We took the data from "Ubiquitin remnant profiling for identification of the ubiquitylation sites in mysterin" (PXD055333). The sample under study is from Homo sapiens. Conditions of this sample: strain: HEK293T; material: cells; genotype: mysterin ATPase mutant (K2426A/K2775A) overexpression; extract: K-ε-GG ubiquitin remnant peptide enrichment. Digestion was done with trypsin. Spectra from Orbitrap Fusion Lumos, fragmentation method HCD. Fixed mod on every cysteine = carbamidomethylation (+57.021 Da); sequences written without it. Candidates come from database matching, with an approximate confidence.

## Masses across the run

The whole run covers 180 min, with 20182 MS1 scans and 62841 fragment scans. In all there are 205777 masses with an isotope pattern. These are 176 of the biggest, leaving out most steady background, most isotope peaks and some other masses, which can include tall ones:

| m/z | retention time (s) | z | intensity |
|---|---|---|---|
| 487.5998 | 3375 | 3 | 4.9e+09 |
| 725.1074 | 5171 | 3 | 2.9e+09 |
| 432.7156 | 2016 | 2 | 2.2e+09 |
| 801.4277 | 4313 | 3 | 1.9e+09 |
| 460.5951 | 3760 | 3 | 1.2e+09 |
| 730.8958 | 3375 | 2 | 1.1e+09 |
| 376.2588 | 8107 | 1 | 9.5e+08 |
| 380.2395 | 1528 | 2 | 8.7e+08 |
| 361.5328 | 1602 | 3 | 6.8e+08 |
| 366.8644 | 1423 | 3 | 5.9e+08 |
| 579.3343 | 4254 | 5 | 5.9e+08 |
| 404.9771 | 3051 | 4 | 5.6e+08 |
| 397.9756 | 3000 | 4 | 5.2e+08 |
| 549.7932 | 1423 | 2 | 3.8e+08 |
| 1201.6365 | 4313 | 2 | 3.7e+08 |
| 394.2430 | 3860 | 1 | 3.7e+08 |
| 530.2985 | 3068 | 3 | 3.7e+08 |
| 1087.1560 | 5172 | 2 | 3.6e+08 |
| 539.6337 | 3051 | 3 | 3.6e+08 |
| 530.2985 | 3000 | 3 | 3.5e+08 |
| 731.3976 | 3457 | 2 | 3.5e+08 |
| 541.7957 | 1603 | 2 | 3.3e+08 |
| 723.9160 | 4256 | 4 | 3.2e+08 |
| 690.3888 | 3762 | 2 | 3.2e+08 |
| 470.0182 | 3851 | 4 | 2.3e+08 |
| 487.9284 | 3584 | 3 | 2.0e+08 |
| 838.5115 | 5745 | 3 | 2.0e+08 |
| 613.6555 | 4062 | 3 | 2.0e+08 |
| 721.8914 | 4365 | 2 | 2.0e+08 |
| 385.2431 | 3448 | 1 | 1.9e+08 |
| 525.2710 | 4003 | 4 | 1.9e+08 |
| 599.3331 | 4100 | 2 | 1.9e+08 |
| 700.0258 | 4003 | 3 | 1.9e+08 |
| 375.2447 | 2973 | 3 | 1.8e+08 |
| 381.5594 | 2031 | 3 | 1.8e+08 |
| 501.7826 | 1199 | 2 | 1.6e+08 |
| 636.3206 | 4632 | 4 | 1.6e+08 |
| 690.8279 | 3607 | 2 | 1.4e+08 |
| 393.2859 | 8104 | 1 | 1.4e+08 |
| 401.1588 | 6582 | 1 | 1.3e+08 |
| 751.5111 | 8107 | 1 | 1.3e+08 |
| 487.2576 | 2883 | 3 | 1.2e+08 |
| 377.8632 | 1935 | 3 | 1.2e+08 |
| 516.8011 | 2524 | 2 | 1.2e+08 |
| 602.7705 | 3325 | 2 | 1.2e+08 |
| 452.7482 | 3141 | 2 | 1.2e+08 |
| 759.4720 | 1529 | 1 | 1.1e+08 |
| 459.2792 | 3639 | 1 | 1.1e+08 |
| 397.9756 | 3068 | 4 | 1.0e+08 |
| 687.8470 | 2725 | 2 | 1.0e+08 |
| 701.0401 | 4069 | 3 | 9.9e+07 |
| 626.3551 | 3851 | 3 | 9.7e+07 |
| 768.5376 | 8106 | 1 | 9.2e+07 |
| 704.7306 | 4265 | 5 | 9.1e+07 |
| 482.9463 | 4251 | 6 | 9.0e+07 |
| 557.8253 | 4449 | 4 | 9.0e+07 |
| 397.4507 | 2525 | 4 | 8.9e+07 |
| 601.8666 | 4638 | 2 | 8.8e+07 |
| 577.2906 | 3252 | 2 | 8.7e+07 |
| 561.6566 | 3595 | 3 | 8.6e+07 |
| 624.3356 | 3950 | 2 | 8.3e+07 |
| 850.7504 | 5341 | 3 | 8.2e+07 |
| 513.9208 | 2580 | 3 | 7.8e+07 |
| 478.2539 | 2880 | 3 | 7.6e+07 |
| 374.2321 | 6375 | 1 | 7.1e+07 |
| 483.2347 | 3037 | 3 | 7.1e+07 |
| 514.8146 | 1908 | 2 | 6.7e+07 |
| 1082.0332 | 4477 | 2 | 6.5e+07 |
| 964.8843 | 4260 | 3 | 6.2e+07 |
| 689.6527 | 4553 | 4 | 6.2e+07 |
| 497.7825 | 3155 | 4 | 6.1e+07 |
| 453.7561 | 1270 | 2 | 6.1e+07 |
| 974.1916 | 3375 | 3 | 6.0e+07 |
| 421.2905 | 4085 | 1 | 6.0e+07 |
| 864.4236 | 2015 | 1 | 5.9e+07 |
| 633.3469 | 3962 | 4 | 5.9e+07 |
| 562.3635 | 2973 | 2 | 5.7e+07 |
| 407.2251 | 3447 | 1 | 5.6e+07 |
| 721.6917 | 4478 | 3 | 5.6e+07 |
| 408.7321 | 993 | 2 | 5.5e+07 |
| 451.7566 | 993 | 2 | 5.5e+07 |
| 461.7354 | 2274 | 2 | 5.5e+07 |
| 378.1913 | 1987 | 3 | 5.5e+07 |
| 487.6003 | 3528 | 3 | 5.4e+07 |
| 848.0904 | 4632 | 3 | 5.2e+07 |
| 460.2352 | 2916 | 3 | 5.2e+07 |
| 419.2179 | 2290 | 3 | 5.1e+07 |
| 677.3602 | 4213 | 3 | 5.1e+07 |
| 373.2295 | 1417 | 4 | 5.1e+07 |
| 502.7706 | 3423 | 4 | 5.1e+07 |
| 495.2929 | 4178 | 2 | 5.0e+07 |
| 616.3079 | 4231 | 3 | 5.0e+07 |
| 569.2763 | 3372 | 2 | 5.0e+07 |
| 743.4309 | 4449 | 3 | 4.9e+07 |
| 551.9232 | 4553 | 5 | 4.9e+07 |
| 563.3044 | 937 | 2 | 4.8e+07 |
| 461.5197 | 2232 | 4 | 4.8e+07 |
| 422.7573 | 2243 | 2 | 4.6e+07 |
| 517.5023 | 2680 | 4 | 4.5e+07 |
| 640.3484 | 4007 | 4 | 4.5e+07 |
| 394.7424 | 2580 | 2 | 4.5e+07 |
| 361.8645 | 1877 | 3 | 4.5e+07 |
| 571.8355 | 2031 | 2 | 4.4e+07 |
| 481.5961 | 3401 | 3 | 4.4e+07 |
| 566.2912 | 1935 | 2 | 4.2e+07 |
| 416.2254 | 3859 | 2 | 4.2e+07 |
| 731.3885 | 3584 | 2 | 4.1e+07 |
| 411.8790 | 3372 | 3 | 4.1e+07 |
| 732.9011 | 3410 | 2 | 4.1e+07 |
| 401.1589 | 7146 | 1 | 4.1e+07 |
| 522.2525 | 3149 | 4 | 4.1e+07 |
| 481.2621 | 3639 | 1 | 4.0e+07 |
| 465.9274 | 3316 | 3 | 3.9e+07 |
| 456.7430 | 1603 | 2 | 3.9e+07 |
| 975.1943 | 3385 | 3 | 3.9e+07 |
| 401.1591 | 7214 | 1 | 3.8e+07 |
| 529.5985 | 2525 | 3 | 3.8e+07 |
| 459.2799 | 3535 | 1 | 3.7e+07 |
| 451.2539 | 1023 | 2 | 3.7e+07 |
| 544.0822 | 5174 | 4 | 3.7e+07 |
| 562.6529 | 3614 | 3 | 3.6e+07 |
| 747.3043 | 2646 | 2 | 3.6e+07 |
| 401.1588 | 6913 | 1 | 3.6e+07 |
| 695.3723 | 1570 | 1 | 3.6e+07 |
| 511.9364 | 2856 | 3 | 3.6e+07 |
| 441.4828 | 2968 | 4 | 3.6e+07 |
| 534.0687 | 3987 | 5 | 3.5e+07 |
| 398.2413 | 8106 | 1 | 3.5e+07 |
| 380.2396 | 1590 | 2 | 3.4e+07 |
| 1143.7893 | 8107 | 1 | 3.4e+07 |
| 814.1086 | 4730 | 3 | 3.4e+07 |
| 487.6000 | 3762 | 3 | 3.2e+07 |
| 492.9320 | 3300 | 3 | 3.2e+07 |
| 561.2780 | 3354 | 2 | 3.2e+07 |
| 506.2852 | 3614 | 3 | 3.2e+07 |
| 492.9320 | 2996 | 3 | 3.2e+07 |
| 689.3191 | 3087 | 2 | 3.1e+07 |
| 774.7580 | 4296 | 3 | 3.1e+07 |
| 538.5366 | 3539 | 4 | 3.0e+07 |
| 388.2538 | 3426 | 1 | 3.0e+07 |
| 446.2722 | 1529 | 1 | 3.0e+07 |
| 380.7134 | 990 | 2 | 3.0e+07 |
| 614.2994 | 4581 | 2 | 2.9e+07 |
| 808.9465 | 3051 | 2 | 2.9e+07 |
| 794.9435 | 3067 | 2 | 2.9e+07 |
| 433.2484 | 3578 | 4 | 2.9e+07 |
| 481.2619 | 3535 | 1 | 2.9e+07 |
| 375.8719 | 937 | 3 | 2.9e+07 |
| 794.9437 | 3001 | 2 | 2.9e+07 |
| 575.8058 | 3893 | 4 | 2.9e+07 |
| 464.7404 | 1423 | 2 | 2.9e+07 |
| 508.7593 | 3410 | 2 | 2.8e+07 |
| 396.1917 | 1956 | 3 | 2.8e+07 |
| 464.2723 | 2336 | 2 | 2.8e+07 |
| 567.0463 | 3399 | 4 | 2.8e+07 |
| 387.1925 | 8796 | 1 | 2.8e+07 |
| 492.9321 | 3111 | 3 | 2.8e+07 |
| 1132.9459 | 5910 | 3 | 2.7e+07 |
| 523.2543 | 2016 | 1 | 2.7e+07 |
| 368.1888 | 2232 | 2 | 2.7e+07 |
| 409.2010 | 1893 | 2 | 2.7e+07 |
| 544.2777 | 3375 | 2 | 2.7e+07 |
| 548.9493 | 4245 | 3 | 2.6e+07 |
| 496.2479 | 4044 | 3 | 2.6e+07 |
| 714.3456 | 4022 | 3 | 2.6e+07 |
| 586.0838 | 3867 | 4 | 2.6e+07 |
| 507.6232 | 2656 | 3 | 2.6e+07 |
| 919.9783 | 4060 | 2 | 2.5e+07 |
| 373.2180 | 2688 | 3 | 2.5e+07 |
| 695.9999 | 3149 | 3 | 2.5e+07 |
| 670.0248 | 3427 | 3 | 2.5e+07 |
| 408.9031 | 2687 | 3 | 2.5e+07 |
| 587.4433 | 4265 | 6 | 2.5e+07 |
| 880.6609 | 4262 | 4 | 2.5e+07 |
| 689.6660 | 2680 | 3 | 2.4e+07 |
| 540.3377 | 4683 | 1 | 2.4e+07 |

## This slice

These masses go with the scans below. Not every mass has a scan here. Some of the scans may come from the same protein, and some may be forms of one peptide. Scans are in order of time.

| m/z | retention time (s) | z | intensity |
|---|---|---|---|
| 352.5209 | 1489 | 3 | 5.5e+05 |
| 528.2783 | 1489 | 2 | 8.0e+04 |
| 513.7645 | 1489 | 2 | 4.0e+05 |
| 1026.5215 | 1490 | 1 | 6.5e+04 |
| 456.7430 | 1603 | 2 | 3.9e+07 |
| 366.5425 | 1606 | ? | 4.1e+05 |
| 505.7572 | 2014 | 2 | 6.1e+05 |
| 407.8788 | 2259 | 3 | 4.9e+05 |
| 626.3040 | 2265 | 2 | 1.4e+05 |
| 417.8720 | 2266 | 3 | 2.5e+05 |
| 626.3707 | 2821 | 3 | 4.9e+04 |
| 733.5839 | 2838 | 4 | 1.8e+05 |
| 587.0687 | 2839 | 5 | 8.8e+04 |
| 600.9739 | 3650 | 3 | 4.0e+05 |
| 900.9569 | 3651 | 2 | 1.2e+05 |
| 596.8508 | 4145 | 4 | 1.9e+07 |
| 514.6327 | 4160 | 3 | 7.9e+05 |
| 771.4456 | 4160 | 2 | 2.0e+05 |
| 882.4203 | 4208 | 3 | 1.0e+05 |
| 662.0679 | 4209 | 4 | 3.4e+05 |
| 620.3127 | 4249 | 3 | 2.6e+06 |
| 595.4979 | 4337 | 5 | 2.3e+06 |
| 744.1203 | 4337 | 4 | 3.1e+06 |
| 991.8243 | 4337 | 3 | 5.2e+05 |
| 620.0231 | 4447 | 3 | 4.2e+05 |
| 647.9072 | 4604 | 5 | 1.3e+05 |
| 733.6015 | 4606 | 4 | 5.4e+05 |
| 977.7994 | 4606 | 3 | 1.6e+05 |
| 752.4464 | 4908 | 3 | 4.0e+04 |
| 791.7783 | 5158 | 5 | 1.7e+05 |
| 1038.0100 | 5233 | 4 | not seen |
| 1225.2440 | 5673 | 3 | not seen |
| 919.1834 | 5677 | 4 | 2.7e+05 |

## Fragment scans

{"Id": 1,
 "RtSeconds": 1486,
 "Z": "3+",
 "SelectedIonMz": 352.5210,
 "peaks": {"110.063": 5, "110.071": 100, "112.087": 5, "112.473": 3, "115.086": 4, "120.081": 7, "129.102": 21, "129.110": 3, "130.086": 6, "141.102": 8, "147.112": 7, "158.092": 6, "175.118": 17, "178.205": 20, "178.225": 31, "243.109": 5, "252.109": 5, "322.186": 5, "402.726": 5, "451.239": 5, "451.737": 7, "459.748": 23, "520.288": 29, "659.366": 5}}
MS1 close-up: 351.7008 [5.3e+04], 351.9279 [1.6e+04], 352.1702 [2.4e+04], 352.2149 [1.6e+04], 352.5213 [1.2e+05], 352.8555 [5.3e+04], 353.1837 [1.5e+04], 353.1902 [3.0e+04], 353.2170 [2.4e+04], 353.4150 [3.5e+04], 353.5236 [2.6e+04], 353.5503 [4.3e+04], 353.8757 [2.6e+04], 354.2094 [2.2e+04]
Peak identities: 110.071 is imm. H; 112.087 is imm. R-NH3; 120.081 is imm. F; 158.092 is y1-NH3; 175.118 is y1; 243.109 is internal NQ; 252.109 is b2; 322.186 is y2; 402.726 is y6++; 451.239 is y7-NH3++; 459.748 is y7++; 520.288 is y4; 659.366 is y5-NH3
Potential peptides: {"HNQRPTFR": 0.90}

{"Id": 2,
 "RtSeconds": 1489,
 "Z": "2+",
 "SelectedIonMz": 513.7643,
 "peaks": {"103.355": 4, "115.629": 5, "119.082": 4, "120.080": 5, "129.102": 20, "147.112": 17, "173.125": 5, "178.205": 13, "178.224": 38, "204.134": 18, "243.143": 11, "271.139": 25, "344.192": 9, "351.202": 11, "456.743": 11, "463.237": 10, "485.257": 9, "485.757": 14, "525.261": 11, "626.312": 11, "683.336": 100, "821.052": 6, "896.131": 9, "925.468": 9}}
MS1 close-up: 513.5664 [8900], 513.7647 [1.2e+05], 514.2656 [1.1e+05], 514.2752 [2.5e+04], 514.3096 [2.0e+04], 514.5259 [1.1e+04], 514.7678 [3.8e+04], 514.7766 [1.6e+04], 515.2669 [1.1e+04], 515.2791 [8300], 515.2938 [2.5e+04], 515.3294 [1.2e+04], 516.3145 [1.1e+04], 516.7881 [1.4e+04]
Peak identities: 120.080 is imm. F; 129.102 is y1-H2O; 147.112 is y1; 204.134 is y2; 344.192 is b2; 351.202 is y3; 463.237 is y8++; 525.261 is y5; 626.312 is y6; 683.336 is y7; 925.468 is y8
Potential peptides: {"TK[+114.0429]GTSSFGK": 0.99}

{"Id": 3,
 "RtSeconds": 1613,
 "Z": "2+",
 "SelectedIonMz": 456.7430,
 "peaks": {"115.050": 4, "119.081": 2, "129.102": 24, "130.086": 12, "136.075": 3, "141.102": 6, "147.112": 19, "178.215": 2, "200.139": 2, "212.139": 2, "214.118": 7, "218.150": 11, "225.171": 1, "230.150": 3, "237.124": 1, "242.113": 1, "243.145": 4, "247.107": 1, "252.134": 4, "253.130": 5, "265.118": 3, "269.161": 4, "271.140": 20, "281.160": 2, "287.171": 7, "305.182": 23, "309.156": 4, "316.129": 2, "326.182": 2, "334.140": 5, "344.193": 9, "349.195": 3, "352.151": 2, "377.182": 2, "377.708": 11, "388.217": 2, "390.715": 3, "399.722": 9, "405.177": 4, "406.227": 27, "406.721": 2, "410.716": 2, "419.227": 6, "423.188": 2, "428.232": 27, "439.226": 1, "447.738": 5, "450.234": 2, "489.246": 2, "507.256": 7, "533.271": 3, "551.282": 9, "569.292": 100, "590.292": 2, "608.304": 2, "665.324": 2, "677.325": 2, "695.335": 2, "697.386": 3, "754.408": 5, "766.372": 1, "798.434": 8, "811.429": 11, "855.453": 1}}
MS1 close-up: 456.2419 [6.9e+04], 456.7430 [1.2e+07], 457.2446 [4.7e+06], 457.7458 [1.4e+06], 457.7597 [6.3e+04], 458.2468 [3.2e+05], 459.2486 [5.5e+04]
Compared with scan 2, this peptide measures about 114.04 Da lighter. Recurring here: that scan's y1. Moved by the same mass: that scan's b2 to 230.150, y8 to 811.429.
Peak identities: 129.102 is y1-H2O; 130.086 is y1-NH3; 147.112 is y1; 212.139 is b2-H2O; 230.150 is b2; 269.161 is b3-H2O; 287.171 is b3; 388.217 is b4; 447.738 is parent-H2O++; 507.256 is y5-H2O; 608.304 is y6-H2O; 665.324 is y7-H2O; 766.372 is b8; 811.429 is y8
Potential peptides: {"TKGTSSFGK": 0.95}

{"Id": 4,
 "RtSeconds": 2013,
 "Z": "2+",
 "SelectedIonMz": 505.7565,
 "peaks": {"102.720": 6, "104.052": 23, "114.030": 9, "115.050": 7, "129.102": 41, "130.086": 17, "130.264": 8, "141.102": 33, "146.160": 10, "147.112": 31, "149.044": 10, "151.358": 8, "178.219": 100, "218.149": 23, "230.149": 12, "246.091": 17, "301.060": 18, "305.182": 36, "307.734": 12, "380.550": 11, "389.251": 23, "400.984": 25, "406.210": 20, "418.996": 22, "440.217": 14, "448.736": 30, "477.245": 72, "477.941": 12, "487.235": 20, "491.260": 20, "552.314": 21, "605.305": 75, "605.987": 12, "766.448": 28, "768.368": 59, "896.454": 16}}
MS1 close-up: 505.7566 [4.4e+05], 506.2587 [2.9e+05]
Peak identities: 129.102 is y1-H2O; 130.086 is y1-NH3; 147.112 is y1; 218.149 is y2; 305.182 is y3; 406.210 is b2; 491.260 is y4; 605.305 is y5; 768.368 is y6
Potential peptides: {"K[+114.0429]YNWSAK": 0.99}

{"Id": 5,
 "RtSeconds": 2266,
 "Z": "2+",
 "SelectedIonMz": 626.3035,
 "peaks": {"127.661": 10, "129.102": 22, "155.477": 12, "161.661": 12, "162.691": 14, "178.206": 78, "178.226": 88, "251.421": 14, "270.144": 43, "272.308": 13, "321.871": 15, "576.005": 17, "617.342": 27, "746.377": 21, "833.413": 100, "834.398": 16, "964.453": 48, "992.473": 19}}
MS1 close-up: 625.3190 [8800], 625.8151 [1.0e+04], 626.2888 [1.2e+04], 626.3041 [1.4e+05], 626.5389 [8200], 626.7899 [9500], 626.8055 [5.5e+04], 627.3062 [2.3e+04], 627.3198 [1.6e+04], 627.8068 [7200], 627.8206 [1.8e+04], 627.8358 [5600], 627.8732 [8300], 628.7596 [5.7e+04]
Peak identities: 270.144 is b3-H2O; 617.342 is y4; 746.377 is y5; 833.413 is y6; 964.453 is y7
Potential peptides: {"SSLMSEEAK[+114.0429]R": 0.90}

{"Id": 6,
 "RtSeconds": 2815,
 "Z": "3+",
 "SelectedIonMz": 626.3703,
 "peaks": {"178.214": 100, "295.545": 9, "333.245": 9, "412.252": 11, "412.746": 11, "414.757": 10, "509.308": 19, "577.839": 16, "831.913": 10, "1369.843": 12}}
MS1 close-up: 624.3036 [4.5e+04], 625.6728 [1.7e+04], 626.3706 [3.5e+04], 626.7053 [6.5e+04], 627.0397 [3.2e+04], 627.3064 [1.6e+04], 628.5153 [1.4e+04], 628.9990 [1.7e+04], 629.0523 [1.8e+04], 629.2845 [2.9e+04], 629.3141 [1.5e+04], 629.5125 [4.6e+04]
Peak identities: 412.252 is y4; 412.746 is b7-NH3++; 509.308 is y5; 577.839 is b10++
Potential peptides: {"RGSKGK[+114.0429]LEAIITPPPAK": 0.30, "RGSK[+114.0429]GKLEAIITPPPAK": 0.25, "other": 0.45}
The peaks do not settle the modification site.

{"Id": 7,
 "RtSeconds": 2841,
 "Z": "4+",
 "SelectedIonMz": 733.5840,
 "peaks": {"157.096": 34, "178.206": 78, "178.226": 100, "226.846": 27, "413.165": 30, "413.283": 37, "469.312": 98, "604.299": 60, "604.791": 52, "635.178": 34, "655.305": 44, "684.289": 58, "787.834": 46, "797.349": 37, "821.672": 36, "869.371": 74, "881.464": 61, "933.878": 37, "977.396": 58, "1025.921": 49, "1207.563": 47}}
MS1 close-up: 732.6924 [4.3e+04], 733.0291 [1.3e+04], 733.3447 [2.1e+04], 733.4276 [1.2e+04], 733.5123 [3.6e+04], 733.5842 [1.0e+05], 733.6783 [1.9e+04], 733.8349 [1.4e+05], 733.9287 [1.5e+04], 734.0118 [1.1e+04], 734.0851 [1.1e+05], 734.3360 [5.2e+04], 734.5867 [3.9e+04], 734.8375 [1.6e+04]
Peak identities: 413.165 is internal PGEE; 469.312 is b3; 684.289 is y17+++; 787.834 is y13++; 821.672 is y21+++; 869.371 is y14++; 881.464 is b7; 933.878 is y15++; 977.396 is y16++; 1025.921 is y17++
Potential peptides: {"LLK[+114.0429]PGEEPSEYTDEEDTKDHNKQD": 0.90}

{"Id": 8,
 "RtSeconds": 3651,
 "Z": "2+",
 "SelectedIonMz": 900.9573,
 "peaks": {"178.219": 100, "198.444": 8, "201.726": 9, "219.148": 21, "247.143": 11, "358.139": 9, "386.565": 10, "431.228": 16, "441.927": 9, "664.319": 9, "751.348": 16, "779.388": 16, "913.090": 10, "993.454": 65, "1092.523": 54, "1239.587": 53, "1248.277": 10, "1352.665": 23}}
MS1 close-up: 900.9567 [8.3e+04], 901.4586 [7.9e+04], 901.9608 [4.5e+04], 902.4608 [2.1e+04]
Peak identities: 219.148 is a2; 247.143 is b2; 431.228 is b4-H2O; 664.319 is y4; 751.348 is y5; 993.454 is y7; 1092.523 is y8; 1239.587 is y9; 1352.665 is y10
Potential peptides: {"FVTTLFVNQSSK[+114.0429]CR": 0.99}

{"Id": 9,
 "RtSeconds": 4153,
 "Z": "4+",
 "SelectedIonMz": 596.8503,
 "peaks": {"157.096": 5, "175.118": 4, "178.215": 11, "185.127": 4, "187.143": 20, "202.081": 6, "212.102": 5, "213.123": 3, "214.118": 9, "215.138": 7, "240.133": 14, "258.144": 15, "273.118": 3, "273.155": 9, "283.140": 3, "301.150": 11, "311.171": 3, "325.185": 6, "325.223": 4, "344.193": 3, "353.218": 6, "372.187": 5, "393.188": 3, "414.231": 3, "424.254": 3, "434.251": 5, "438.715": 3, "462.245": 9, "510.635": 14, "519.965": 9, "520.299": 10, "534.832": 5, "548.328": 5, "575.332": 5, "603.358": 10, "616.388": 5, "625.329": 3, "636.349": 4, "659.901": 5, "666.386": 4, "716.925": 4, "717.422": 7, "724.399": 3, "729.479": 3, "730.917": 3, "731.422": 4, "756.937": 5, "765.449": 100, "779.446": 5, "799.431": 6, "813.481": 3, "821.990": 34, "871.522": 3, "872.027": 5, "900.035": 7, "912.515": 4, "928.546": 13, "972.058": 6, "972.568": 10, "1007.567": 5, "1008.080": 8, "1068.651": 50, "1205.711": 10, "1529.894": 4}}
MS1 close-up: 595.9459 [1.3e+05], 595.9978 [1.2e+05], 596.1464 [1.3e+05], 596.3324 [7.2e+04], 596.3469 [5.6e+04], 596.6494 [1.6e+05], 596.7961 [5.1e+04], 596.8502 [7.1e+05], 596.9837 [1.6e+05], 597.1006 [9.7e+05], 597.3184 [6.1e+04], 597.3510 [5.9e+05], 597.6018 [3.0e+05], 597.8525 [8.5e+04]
Peak identities: 157.096 is b2; 175.118 is y1; 185.127 is internal IA; 187.143 is internal TI-CO; 202.081 is internal SGG; 212.102 is internal PN; 214.118 is internal GGV; 215.138 is internal TI; 240.133 is b3-H2O; 258.144 is b3; 273.118 is internal ASGG; 301.150 is internal SGGV; 325.185 is internal LPN; 353.218 is b4-H2O; 424.254 is b5-H2O; 462.245 is internal PNIH; 510.635 is y12+++; 534.832 is y8++; 548.328 is y13+++; 603.358 is y9++; 616.388 is y4; 625.329 is b8-H2O; 659.901 is y10++; 716.925 is y11++; 717.422 is y11++ isotope; 724.399 is b9-H2O; 729.479 is y5; 756.937 is y12-NH3++; 765.449 is y12++; 813.481 is y13-NH3++; 821.990 is y13++; 871.522 is y14++; 872.027 is y14++ isotope; 900.035 is y15++; 928.546 is y16++; 972.058 is y17++; 972.568 is y17++ isotope; 1007.567 is y18++; 1068.651 is y8; 1205.711 is y9; 1529.894 is y12
Potential peptides: {"GVTIASGGVLPNIHPELLAKK[+114.0429]R": 0.50, "GVTIASGGVLPNIHPELLAK[+114.0429]KR": 0.45}
The peaks do not settle the modification site.

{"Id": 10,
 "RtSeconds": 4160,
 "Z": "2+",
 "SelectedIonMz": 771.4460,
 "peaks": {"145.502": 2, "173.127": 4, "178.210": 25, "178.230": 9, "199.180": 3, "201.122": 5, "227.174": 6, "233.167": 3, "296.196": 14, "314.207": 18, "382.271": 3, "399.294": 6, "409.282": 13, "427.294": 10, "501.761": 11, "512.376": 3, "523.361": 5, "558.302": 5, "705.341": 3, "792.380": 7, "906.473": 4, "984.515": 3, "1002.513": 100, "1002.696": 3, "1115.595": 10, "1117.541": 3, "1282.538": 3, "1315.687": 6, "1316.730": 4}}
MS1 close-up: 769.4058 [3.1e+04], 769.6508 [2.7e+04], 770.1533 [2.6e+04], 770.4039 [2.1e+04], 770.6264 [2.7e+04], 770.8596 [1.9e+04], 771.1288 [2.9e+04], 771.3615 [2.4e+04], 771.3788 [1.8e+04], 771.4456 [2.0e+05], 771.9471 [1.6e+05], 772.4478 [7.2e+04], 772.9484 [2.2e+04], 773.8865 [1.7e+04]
Peak identities: 173.127 is internal LS-CO; 199.180 is a2; 201.122 is internal LS; 227.174 is b2; 296.196 is b3-H2O; 314.207 is b3; 399.294 is a4; 409.282 is b4-H2O; 427.294 is b4; 501.761 is y7++; 558.302 is y8++; 705.341 is y4; 792.380 is y5; 984.515 is y7-H2O; 1002.513 is y7; 1115.595 is y8
Potential peptides: {"LLSLLPLSCQK[+114.0429]R": 0.99}

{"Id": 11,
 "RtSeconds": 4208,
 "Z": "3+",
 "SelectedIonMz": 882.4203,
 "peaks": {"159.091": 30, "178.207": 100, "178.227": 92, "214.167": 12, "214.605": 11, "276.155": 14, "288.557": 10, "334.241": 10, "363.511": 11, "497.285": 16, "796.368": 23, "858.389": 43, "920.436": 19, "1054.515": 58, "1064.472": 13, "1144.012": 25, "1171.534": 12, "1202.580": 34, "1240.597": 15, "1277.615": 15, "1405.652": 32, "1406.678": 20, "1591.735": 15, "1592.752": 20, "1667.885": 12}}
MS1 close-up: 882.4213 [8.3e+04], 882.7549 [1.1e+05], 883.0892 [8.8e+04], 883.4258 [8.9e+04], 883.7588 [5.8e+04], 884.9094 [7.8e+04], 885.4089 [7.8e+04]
Peak identities: 159.091 is imm. W; 276.155 is y2; 497.285 is b4; 796.368 is y12++; 858.389 is b7; 920.436 is y7; 1054.515 is b9; 1240.597 is b10; 1277.615 is y9; 1405.652 is y11; 1591.735 is y12; 1592.752 is y12 isotope
Potential peptides: {"FVIHCNSPVWGADK[+114.0429]CEELLEK": 0.90}

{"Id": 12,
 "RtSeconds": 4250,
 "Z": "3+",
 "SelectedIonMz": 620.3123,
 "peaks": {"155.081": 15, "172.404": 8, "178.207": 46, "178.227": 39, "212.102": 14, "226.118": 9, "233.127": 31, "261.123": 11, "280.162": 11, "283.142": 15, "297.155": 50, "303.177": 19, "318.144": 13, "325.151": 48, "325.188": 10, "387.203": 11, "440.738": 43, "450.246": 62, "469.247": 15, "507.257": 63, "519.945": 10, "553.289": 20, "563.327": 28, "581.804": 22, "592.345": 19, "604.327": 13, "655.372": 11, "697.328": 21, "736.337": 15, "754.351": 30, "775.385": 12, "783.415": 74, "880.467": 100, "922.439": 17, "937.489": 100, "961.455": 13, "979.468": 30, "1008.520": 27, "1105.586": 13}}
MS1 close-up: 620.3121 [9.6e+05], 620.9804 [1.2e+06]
Peak identities: 155.081 is internal GP; 226.118 is internal GPA; 233.127 is internal PY-CO; 261.123 is internal PY; 283.142 is internal GPAG; 303.177 is y3; 318.144 is internal YGP; 440.738 is y8++; 450.246 is y4; 469.247 is y9++; 553.289 is y11++; 563.327 is y5; 581.804 is y12++; 697.328 is b5; 736.337 is b6-H2O; 754.351 is b6; 783.415 is y7; 880.467 is y8; 922.439 is b8; 937.489 is y9; 961.455 is b9-H2O; 979.468 is b9; 1008.520 is y10; 1105.586 is y11
Potential peptides: {"GSK[+114.0429]FYGPAGPYGIFAGR": 0.99}

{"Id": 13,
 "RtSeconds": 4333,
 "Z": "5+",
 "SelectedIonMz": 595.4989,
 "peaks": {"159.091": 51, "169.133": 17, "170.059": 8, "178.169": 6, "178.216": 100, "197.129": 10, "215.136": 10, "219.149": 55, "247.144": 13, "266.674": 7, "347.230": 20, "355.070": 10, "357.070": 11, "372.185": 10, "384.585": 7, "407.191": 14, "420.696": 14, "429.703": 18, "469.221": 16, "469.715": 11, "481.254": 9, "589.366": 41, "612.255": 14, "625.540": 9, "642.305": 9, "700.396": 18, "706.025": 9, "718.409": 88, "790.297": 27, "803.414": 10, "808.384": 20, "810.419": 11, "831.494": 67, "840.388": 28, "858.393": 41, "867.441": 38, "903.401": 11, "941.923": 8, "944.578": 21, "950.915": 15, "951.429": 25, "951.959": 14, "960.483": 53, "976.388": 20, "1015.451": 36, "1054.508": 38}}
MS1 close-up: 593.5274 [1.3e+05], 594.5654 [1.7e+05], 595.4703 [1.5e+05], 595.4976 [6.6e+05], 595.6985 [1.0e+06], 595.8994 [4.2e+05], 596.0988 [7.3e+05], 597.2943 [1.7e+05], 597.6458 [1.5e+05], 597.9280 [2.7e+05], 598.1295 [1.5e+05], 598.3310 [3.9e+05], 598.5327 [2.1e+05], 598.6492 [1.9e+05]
Relative to scan 11, the neutral mass is about 328.22 Da heavier. Recurring here: scan 11's b7 and b9. Shifted by that mass, divided by the ion's charge: that scan's y12++ to 960.483 (y15++ here).
Peak identities: 159.091 is imm. W; 197.129 is y4+++; 219.149 is a2; 247.144 is b2; 347.230 is y3; 372.185 is internal EK[+114.0429]; 420.696 is b7-H2O++; 429.703 is b7++; 469.221 is b8-H2O++; 469.715 is b8-NH3++; 589.366 is y4; 700.396 is y5-H2O; 706.025 is y17+++; 718.409 is y5; 803.414 is y12++; 831.494 is y6; 840.388 is b7-H2O; 858.393 is b7; 867.441 is y14++; 941.923 is b16-H2O++; 944.578 is y7; 950.915 is b16++; 951.959 is y15-NH3++; 960.483 is y15++; 1015.451 is b17++; 1054.508 is b9
Potential peptides: {"FVIHCNSPVWGADKCEELLEK[+114.0429]TVK": 0.85, "other": 0.15}

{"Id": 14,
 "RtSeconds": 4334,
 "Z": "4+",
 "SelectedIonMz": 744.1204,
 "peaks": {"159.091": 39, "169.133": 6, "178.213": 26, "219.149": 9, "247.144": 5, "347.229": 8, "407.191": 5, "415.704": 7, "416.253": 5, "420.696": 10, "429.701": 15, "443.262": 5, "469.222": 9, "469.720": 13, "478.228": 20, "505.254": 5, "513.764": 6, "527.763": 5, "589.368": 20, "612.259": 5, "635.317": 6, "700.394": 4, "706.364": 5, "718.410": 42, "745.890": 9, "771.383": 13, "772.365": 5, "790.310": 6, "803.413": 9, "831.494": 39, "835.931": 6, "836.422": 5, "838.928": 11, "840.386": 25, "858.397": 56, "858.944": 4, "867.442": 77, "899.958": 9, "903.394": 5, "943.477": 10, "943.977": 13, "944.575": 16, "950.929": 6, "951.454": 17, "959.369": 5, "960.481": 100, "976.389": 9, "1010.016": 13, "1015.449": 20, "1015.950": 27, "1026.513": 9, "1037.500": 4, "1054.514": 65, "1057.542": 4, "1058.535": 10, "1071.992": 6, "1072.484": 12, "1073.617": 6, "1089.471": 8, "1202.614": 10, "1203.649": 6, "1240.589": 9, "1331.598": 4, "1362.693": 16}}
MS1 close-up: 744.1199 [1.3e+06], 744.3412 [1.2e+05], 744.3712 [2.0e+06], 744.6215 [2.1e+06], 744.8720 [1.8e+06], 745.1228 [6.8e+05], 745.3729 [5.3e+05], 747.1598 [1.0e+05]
The same neutral mass as scan 13, in a different charge state and at about the same time. The peaks in common include that scan's y3, y4, y5, y6, y7, y12++, y14++ and y15++.
Peak identities: 159.091 is imm. W; 219.149 is a2; 247.144 is b2; 347.229 is y3; 416.253 is y6++; 420.696 is b7-H2O++; 429.701 is b7++; 443.262 is internal K[+114.0429]TV; 469.222 is b8-H2O++; 478.228 is b8++; 527.763 is b9++; 589.368 is y4; 700.394 is y5-H2O; 718.410 is y5; 803.413 is y12++; 831.494 is y6; 838.928 is y13++; 840.386 is b7-H2O; 858.397 is b7; 867.442 is y14++; 944.575 is y7; 950.929 is b16++; 960.481 is y15++; 1010.016 is y16++; 1015.449 is b17++; 1015.950 is b17++ isotope; 1026.513 is a9; 1054.514 is b9; 1058.535 is y17++; 1071.992 is b18++; 1073.617 is y8; 1240.589 is b10; 1362.693 is y10
Potential peptides: {"FVIHCNSPVWGADKCEELLEK[+114.0429]TVK": 0.90, "FVIHCNSPVWGADKCEELLEKTVK[+114.0429]": 0.10}
The peaks do not settle the modification site.

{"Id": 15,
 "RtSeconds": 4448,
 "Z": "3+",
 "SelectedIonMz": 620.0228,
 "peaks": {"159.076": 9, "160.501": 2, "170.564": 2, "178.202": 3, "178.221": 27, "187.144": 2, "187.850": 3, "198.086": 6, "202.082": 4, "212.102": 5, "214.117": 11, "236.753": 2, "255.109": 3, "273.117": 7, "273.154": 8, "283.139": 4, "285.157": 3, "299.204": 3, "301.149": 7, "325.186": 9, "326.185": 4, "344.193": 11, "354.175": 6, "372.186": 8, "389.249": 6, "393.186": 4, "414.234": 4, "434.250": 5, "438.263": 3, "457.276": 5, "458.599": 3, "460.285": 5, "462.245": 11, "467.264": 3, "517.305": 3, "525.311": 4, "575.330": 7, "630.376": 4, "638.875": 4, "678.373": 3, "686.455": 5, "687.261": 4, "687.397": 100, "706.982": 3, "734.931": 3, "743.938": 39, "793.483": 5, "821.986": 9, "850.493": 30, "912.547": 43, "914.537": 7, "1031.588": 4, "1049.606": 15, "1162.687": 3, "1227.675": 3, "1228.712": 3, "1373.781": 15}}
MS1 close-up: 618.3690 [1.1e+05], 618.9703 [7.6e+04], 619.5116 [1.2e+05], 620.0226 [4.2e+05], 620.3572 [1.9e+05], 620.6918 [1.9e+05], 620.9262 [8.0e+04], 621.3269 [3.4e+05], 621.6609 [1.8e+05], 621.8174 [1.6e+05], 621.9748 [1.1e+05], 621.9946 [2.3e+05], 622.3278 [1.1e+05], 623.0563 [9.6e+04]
Peak identities: 159.076 is b2; 198.086 is b3-H2O; 202.082 is internal SGG; 212.102 is internal PN; 214.117 is internal GGV; 255.109 is b4-H2O; 273.117 is b4; 301.149 is internal SGGV; 325.186 is internal LPN; 344.193 is a5; 354.175 is b5-H2O; 372.186 is b5; 389.249 is y2; 460.285 is y3; 462.245 is internal PNIH; 467.264 is b6-H2O; 525.311 is y8++; 638.875 is y10++; 686.455 is y5; 687.397 is y11++; 734.931 is y12-H2O++; 743.938 is y12++; 821.986 is y14++; 850.493 is y15++; 912.547 is y7; 1031.588 is y8-H2O; 1049.606 is y8; 1162.687 is y9; 1373.781 is y11
Potential peptides: {"ASGGVLPNIHPELLAK[+114.0429]K": 0.95}

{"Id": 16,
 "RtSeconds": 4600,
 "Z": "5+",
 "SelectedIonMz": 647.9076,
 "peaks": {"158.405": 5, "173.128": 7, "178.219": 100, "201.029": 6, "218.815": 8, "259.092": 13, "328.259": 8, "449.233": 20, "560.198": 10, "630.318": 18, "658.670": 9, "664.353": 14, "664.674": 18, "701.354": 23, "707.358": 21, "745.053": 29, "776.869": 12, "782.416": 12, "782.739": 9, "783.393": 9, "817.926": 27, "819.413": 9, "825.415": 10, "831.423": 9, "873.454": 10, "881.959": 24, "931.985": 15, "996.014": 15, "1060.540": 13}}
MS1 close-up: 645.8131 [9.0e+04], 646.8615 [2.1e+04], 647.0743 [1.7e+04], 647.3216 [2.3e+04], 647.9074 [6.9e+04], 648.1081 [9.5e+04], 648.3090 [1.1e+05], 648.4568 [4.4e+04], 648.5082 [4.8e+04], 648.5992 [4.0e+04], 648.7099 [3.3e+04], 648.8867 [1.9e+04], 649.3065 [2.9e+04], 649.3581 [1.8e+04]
Peak identities: 560.198 is b5; 664.353 is y15+++; 707.358 is y16+++; 745.053 is y17+++; 782.416 is y11++; 817.926 is y12++; 873.454 is y13-NH3++; 881.959 is y13++; 996.014 is y15++; 1060.540 is y16++
Potential peptides: {"MSPDEGQEELEEVQAELKK[+114.0429]KDEEFQR": 0.30, "MSPDEGQEELEEVQAELK[+114.0429]KKDEEFQR": 0.30, "MSPDEGQEELEEVQAELKKK[+114.0429]DEEFQR": 0.25}
The peaks do not settle the modification site.

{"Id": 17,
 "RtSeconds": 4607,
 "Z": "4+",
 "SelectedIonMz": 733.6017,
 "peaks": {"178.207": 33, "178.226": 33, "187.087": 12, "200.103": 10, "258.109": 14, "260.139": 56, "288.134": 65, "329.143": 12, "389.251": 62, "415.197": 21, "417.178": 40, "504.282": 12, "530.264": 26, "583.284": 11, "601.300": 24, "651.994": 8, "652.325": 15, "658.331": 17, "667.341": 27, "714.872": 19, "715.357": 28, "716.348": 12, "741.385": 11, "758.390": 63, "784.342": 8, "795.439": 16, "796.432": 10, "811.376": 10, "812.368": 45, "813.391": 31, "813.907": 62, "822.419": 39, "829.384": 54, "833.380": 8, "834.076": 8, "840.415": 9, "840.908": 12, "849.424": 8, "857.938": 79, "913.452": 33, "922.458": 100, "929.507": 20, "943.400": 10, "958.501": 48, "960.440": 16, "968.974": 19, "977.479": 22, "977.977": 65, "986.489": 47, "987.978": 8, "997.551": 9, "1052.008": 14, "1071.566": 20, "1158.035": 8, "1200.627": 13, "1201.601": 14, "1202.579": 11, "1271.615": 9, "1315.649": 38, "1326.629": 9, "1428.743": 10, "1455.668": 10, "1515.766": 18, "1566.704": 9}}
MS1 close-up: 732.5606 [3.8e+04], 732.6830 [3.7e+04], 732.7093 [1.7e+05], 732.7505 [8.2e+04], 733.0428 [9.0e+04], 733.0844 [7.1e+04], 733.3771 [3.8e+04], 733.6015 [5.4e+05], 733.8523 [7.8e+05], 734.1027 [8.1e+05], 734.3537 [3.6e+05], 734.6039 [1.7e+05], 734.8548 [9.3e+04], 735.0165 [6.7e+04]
Peak identities: 200.103 is internal AQ; 258.109 is internal QE; 260.139 is a2; 288.134 is b2; 329.143 is internal QEA; 389.251 is y2; 417.178 is b3; 504.282 is y3; 530.264 is b4; 583.284 is b5-H2O; 601.300 is b5; 658.331 is y9++; 667.341 is y4; 714.872 is y10++; 758.390 is y11++; 795.439 is y5; 811.376 is b7-H2O; 813.907 is y12-NH3++; 822.419 is y12++; 829.384 is b7; 849.424 is y13-NH3++; 857.938 is y13++; 913.452 is y14-H2O++; 922.458 is y14++; 943.400 is b8-NH3; 958.501 is y6; 977.479 is y15-H2O++; 977.977 is y15-NH3++; 986.489 is y15++; 1052.008 is y16++; 1200.627 is y8; 1315.649 is y9; 1428.743 is y10; 1515.766 is y11
Potential peptides: {"TWELANNMQEAQSIDEIYKYDK[+114.0429]K": 0.98}

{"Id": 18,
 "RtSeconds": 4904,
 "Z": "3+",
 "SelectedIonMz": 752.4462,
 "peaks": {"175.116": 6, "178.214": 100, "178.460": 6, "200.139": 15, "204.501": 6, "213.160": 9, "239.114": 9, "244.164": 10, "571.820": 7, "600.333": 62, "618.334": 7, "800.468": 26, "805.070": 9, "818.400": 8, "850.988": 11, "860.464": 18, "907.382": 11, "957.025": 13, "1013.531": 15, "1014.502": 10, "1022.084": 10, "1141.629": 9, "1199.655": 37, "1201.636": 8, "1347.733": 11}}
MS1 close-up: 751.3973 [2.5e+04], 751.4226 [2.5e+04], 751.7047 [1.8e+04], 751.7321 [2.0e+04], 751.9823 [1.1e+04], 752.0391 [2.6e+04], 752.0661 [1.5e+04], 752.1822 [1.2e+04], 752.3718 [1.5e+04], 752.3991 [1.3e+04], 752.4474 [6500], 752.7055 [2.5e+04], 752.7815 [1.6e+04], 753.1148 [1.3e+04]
Peak identities: 175.116 is y1; 213.160 is b2; 800.468 is y13++; 850.988 is y14++; 957.025 is y16-NH3++; 1022.084 is y17++
Potential peptides: {"VLLQTTPPHVIGQLDK[+114.0429]LIR": 0.60, "other": 0.40}

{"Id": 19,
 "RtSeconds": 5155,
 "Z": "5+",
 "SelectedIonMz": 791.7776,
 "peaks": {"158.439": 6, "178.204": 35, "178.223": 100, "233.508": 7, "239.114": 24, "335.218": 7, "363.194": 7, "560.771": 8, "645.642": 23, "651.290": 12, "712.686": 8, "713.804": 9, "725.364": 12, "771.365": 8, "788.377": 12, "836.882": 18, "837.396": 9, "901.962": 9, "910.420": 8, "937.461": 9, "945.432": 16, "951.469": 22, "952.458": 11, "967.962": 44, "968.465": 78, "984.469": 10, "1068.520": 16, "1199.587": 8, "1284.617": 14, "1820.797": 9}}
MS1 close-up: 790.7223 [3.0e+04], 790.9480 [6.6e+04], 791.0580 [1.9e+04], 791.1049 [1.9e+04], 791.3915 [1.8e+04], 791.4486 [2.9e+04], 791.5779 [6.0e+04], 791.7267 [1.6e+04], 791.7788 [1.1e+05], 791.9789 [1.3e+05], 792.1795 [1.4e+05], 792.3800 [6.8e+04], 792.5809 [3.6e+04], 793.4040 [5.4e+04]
Peak identities: nothing assigned
Potential peptides: unknown

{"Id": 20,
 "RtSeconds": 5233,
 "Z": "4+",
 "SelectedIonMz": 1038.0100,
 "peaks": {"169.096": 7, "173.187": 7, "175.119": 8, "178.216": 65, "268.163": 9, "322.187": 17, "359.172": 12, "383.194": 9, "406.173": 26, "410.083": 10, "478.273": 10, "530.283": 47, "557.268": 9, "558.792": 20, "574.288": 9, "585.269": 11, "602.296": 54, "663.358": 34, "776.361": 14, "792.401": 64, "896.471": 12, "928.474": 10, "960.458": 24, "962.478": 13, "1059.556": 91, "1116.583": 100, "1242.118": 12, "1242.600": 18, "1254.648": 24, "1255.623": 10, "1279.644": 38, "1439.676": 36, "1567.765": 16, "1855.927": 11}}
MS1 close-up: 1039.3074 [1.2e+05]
Peak identities: 169.096 is internal PA; 175.119 is y1; 322.187 is y2; 359.172 is internal PNF; 383.194 is internal PAVD; 406.173 is b4; 478.273 is y4; 530.283 is y10++; 558.792 is y11++; 585.269 is b6-NH3; 602.296 is b6; 663.358 is y6; 792.401 is y7; 928.474 is b16++; 960.458 is b9; 1059.556 is y10; 1116.583 is y11; 1242.118 is b23++; 1279.644 is y12; 1439.676 is y13; 1855.927 is b16
Potential peptides: {"YGGQPVPNFPSK[+114.0429]LQVEPAVDTSGVQCYGPGIEGQGVFR": 0.90}

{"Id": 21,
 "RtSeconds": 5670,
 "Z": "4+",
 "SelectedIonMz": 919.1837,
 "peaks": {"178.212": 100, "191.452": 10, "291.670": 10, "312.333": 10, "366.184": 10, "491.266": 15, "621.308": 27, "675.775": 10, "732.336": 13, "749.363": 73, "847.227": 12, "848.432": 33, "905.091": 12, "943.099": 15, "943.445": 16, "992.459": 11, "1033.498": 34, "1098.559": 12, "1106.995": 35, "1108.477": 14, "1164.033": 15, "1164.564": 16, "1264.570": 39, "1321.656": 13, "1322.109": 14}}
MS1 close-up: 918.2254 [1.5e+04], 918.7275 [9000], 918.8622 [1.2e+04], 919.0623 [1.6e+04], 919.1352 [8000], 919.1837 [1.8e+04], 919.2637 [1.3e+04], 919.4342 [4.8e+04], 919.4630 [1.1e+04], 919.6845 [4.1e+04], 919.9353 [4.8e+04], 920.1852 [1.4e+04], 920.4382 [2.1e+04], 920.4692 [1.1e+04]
Peak identities: 366.184 is y6-H2O++; 621.308 is y5; 732.336 is y6-NH3; 749.363 is y6; 848.432 is y7; 992.459 is y17++; 1033.498 is y9; 1106.995 is b18++; 1264.570 is b21++
Potential peptides: {"GLATFCLDK[+114.0429]DALRDEYDDLSDLNAVQMESVR": 0.60, "other": 0.40}

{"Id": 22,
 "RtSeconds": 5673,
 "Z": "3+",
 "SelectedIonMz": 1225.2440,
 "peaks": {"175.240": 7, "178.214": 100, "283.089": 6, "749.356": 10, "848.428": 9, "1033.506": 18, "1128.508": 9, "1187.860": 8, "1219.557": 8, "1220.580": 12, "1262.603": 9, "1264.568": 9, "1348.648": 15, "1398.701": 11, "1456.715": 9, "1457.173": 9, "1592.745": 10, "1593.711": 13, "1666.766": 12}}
Peak identities: 749.356 is y6; 848.428 is y7; 1033.506 is y9; 1219.557 is parent-NH3+++; 1264.568 is b21++; 1348.648 is y12; 1592.745 is b27++
Potential peptides: {"GLATFCLDK[+114.0429]DALRDEYDDLSDLNAVQMESVR": 0.60, "other": 0.40}

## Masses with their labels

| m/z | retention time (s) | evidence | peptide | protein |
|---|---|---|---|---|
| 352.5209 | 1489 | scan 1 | HNQRPTFR | FLNA |
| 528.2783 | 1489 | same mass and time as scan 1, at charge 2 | HNQRPTFR | FLNA |
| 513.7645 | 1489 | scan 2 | TK[+114.0429]GTSSFGK | RPL37 |
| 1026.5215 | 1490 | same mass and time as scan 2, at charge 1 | TK[+114.0429]GTSSFGK | RPL37 |
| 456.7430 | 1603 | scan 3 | TKGTSSFGK | RPL37 |
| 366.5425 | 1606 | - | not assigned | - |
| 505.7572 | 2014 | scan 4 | K[+114.0429]YNWSAK | RPL37 |
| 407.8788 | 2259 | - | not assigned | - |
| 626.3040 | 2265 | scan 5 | SSLMSEEAK[+114.0429]R | STX8 |
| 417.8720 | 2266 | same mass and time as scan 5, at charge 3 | SSLMSEEAK[+114.0429]R | STX8 |
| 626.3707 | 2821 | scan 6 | RGSKGK[+114.0429]LEAIITPPPAK (only a guess) | MACROH2A1, if the peptide is right |
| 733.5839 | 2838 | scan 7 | LLK[+114.0429]PGEEPSEYTDEEDTKDHNKQD | PGRMC2 |
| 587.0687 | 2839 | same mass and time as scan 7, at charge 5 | LLK[+114.0429]PGEEPSEYTDEEDTKDHNKQD | PGRMC2 |
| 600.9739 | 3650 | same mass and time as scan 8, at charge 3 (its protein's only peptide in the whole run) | FVTTLFVNQSSK[+114.0429]CR | AMD1 (rests on one peptide) |
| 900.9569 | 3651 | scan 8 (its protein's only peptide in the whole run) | FVTTLFVNQSSK[+114.0429]CR | AMD1 (rests on one peptide) |
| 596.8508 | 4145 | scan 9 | GVTIASGGVLPNIHPELLAKK[+114.0429]R (site uncertain) | MACROH2A1 |
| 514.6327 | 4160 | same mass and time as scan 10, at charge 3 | LLSLLPLSCQK[+114.0429]R | SLC5A6 |
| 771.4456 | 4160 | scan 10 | LLSLLPLSCQK[+114.0429]R | SLC5A6 |
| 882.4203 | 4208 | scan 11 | FVIHCNSPVWGADK[+114.0429]CEELLEK | MACROH2A1 |
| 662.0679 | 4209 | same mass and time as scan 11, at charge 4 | FVIHCNSPVWGADK[+114.0429]CEELLEK | MACROH2A1 |
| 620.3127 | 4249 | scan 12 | GSK[+114.0429]FYGPAGPYGIFAGR | PGRMC2 |
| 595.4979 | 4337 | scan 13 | FVIHCNSPVWGADKCEELLEK[+114.0429]TVK | MACROH2A1 |
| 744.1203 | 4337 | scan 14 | FVIHCNSPVWGADKCEELLEK[+114.0429]TVK (site uncertain) | MACROH2A1 |
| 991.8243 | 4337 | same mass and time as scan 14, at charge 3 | FVIHCNSPVWGADKCEELLEK[+114.0429]TVK (site uncertain) | MACROH2A1 |
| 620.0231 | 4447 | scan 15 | ASGGVLPNIHPELLAK[+114.0429]K | MACROH2A1 |
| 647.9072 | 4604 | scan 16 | MSPDEGQEELEEVQAELKK[+114.0429]KDEEFQR (site uncertain) | TMEM165 |
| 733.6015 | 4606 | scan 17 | TWELANNMQEAQSIDEIYKYDK[+114.0429]K | COPS5 |
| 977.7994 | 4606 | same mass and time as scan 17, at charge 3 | TWELANNMQEAQSIDEIYKYDK[+114.0429]K | COPS5 |
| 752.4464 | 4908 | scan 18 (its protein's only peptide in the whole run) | VLLQTTPPHVIGQLDK[+114.0429]LIR (uncertain) | SLC30A6, if the peptide is right (rests on one peptide) |
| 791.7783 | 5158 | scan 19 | not assigned | - |
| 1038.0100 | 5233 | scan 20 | YGGQPVPNFPSK[+114.0429]LQVEPAVDTSGVQCYGPGIEGQGVFR | FLNA |
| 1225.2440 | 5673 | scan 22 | GLATFCLDK[+114.0429]DALRDEYDDLSDLNAVQMESVR (uncertain) | PGRMC2, if the peptide is right |
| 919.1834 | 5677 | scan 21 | GLATFCLDK[+114.0429]DALRDEYDDLSDLNAVQMESVR (uncertain) | PGRMC2, if the peptide is right |

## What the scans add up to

- Scans 1 and 20: 2 peptides of Filamin-A (FLNA, P21333). These scans cover residues 93-100 and 1235-1272 of its 2647 residues.
- Scans 2, 3 and 4: 2 peptides of Large ribosomal subunit protein eL37 (RPL37, P61927). These scans cover residues 2-10 and 46-52 of its 97 residues.
- Scans 7 and 12: 2 peptides of Membrane-associated progesterone receptor component 2 (PGRMC2, O15173). These scans cover residues 133-149 and 200-223 of its 223 residues. Scans 21 and 22 may belong here too.
- Scans 9, 11, 13, 14 and 15: 4 peptides of Core histone macro-H2A.1 (MACROH2A1, O75367). These scans cover residues 97-118 and 269-292 of its 369 residues. Scan 6 may belong here too.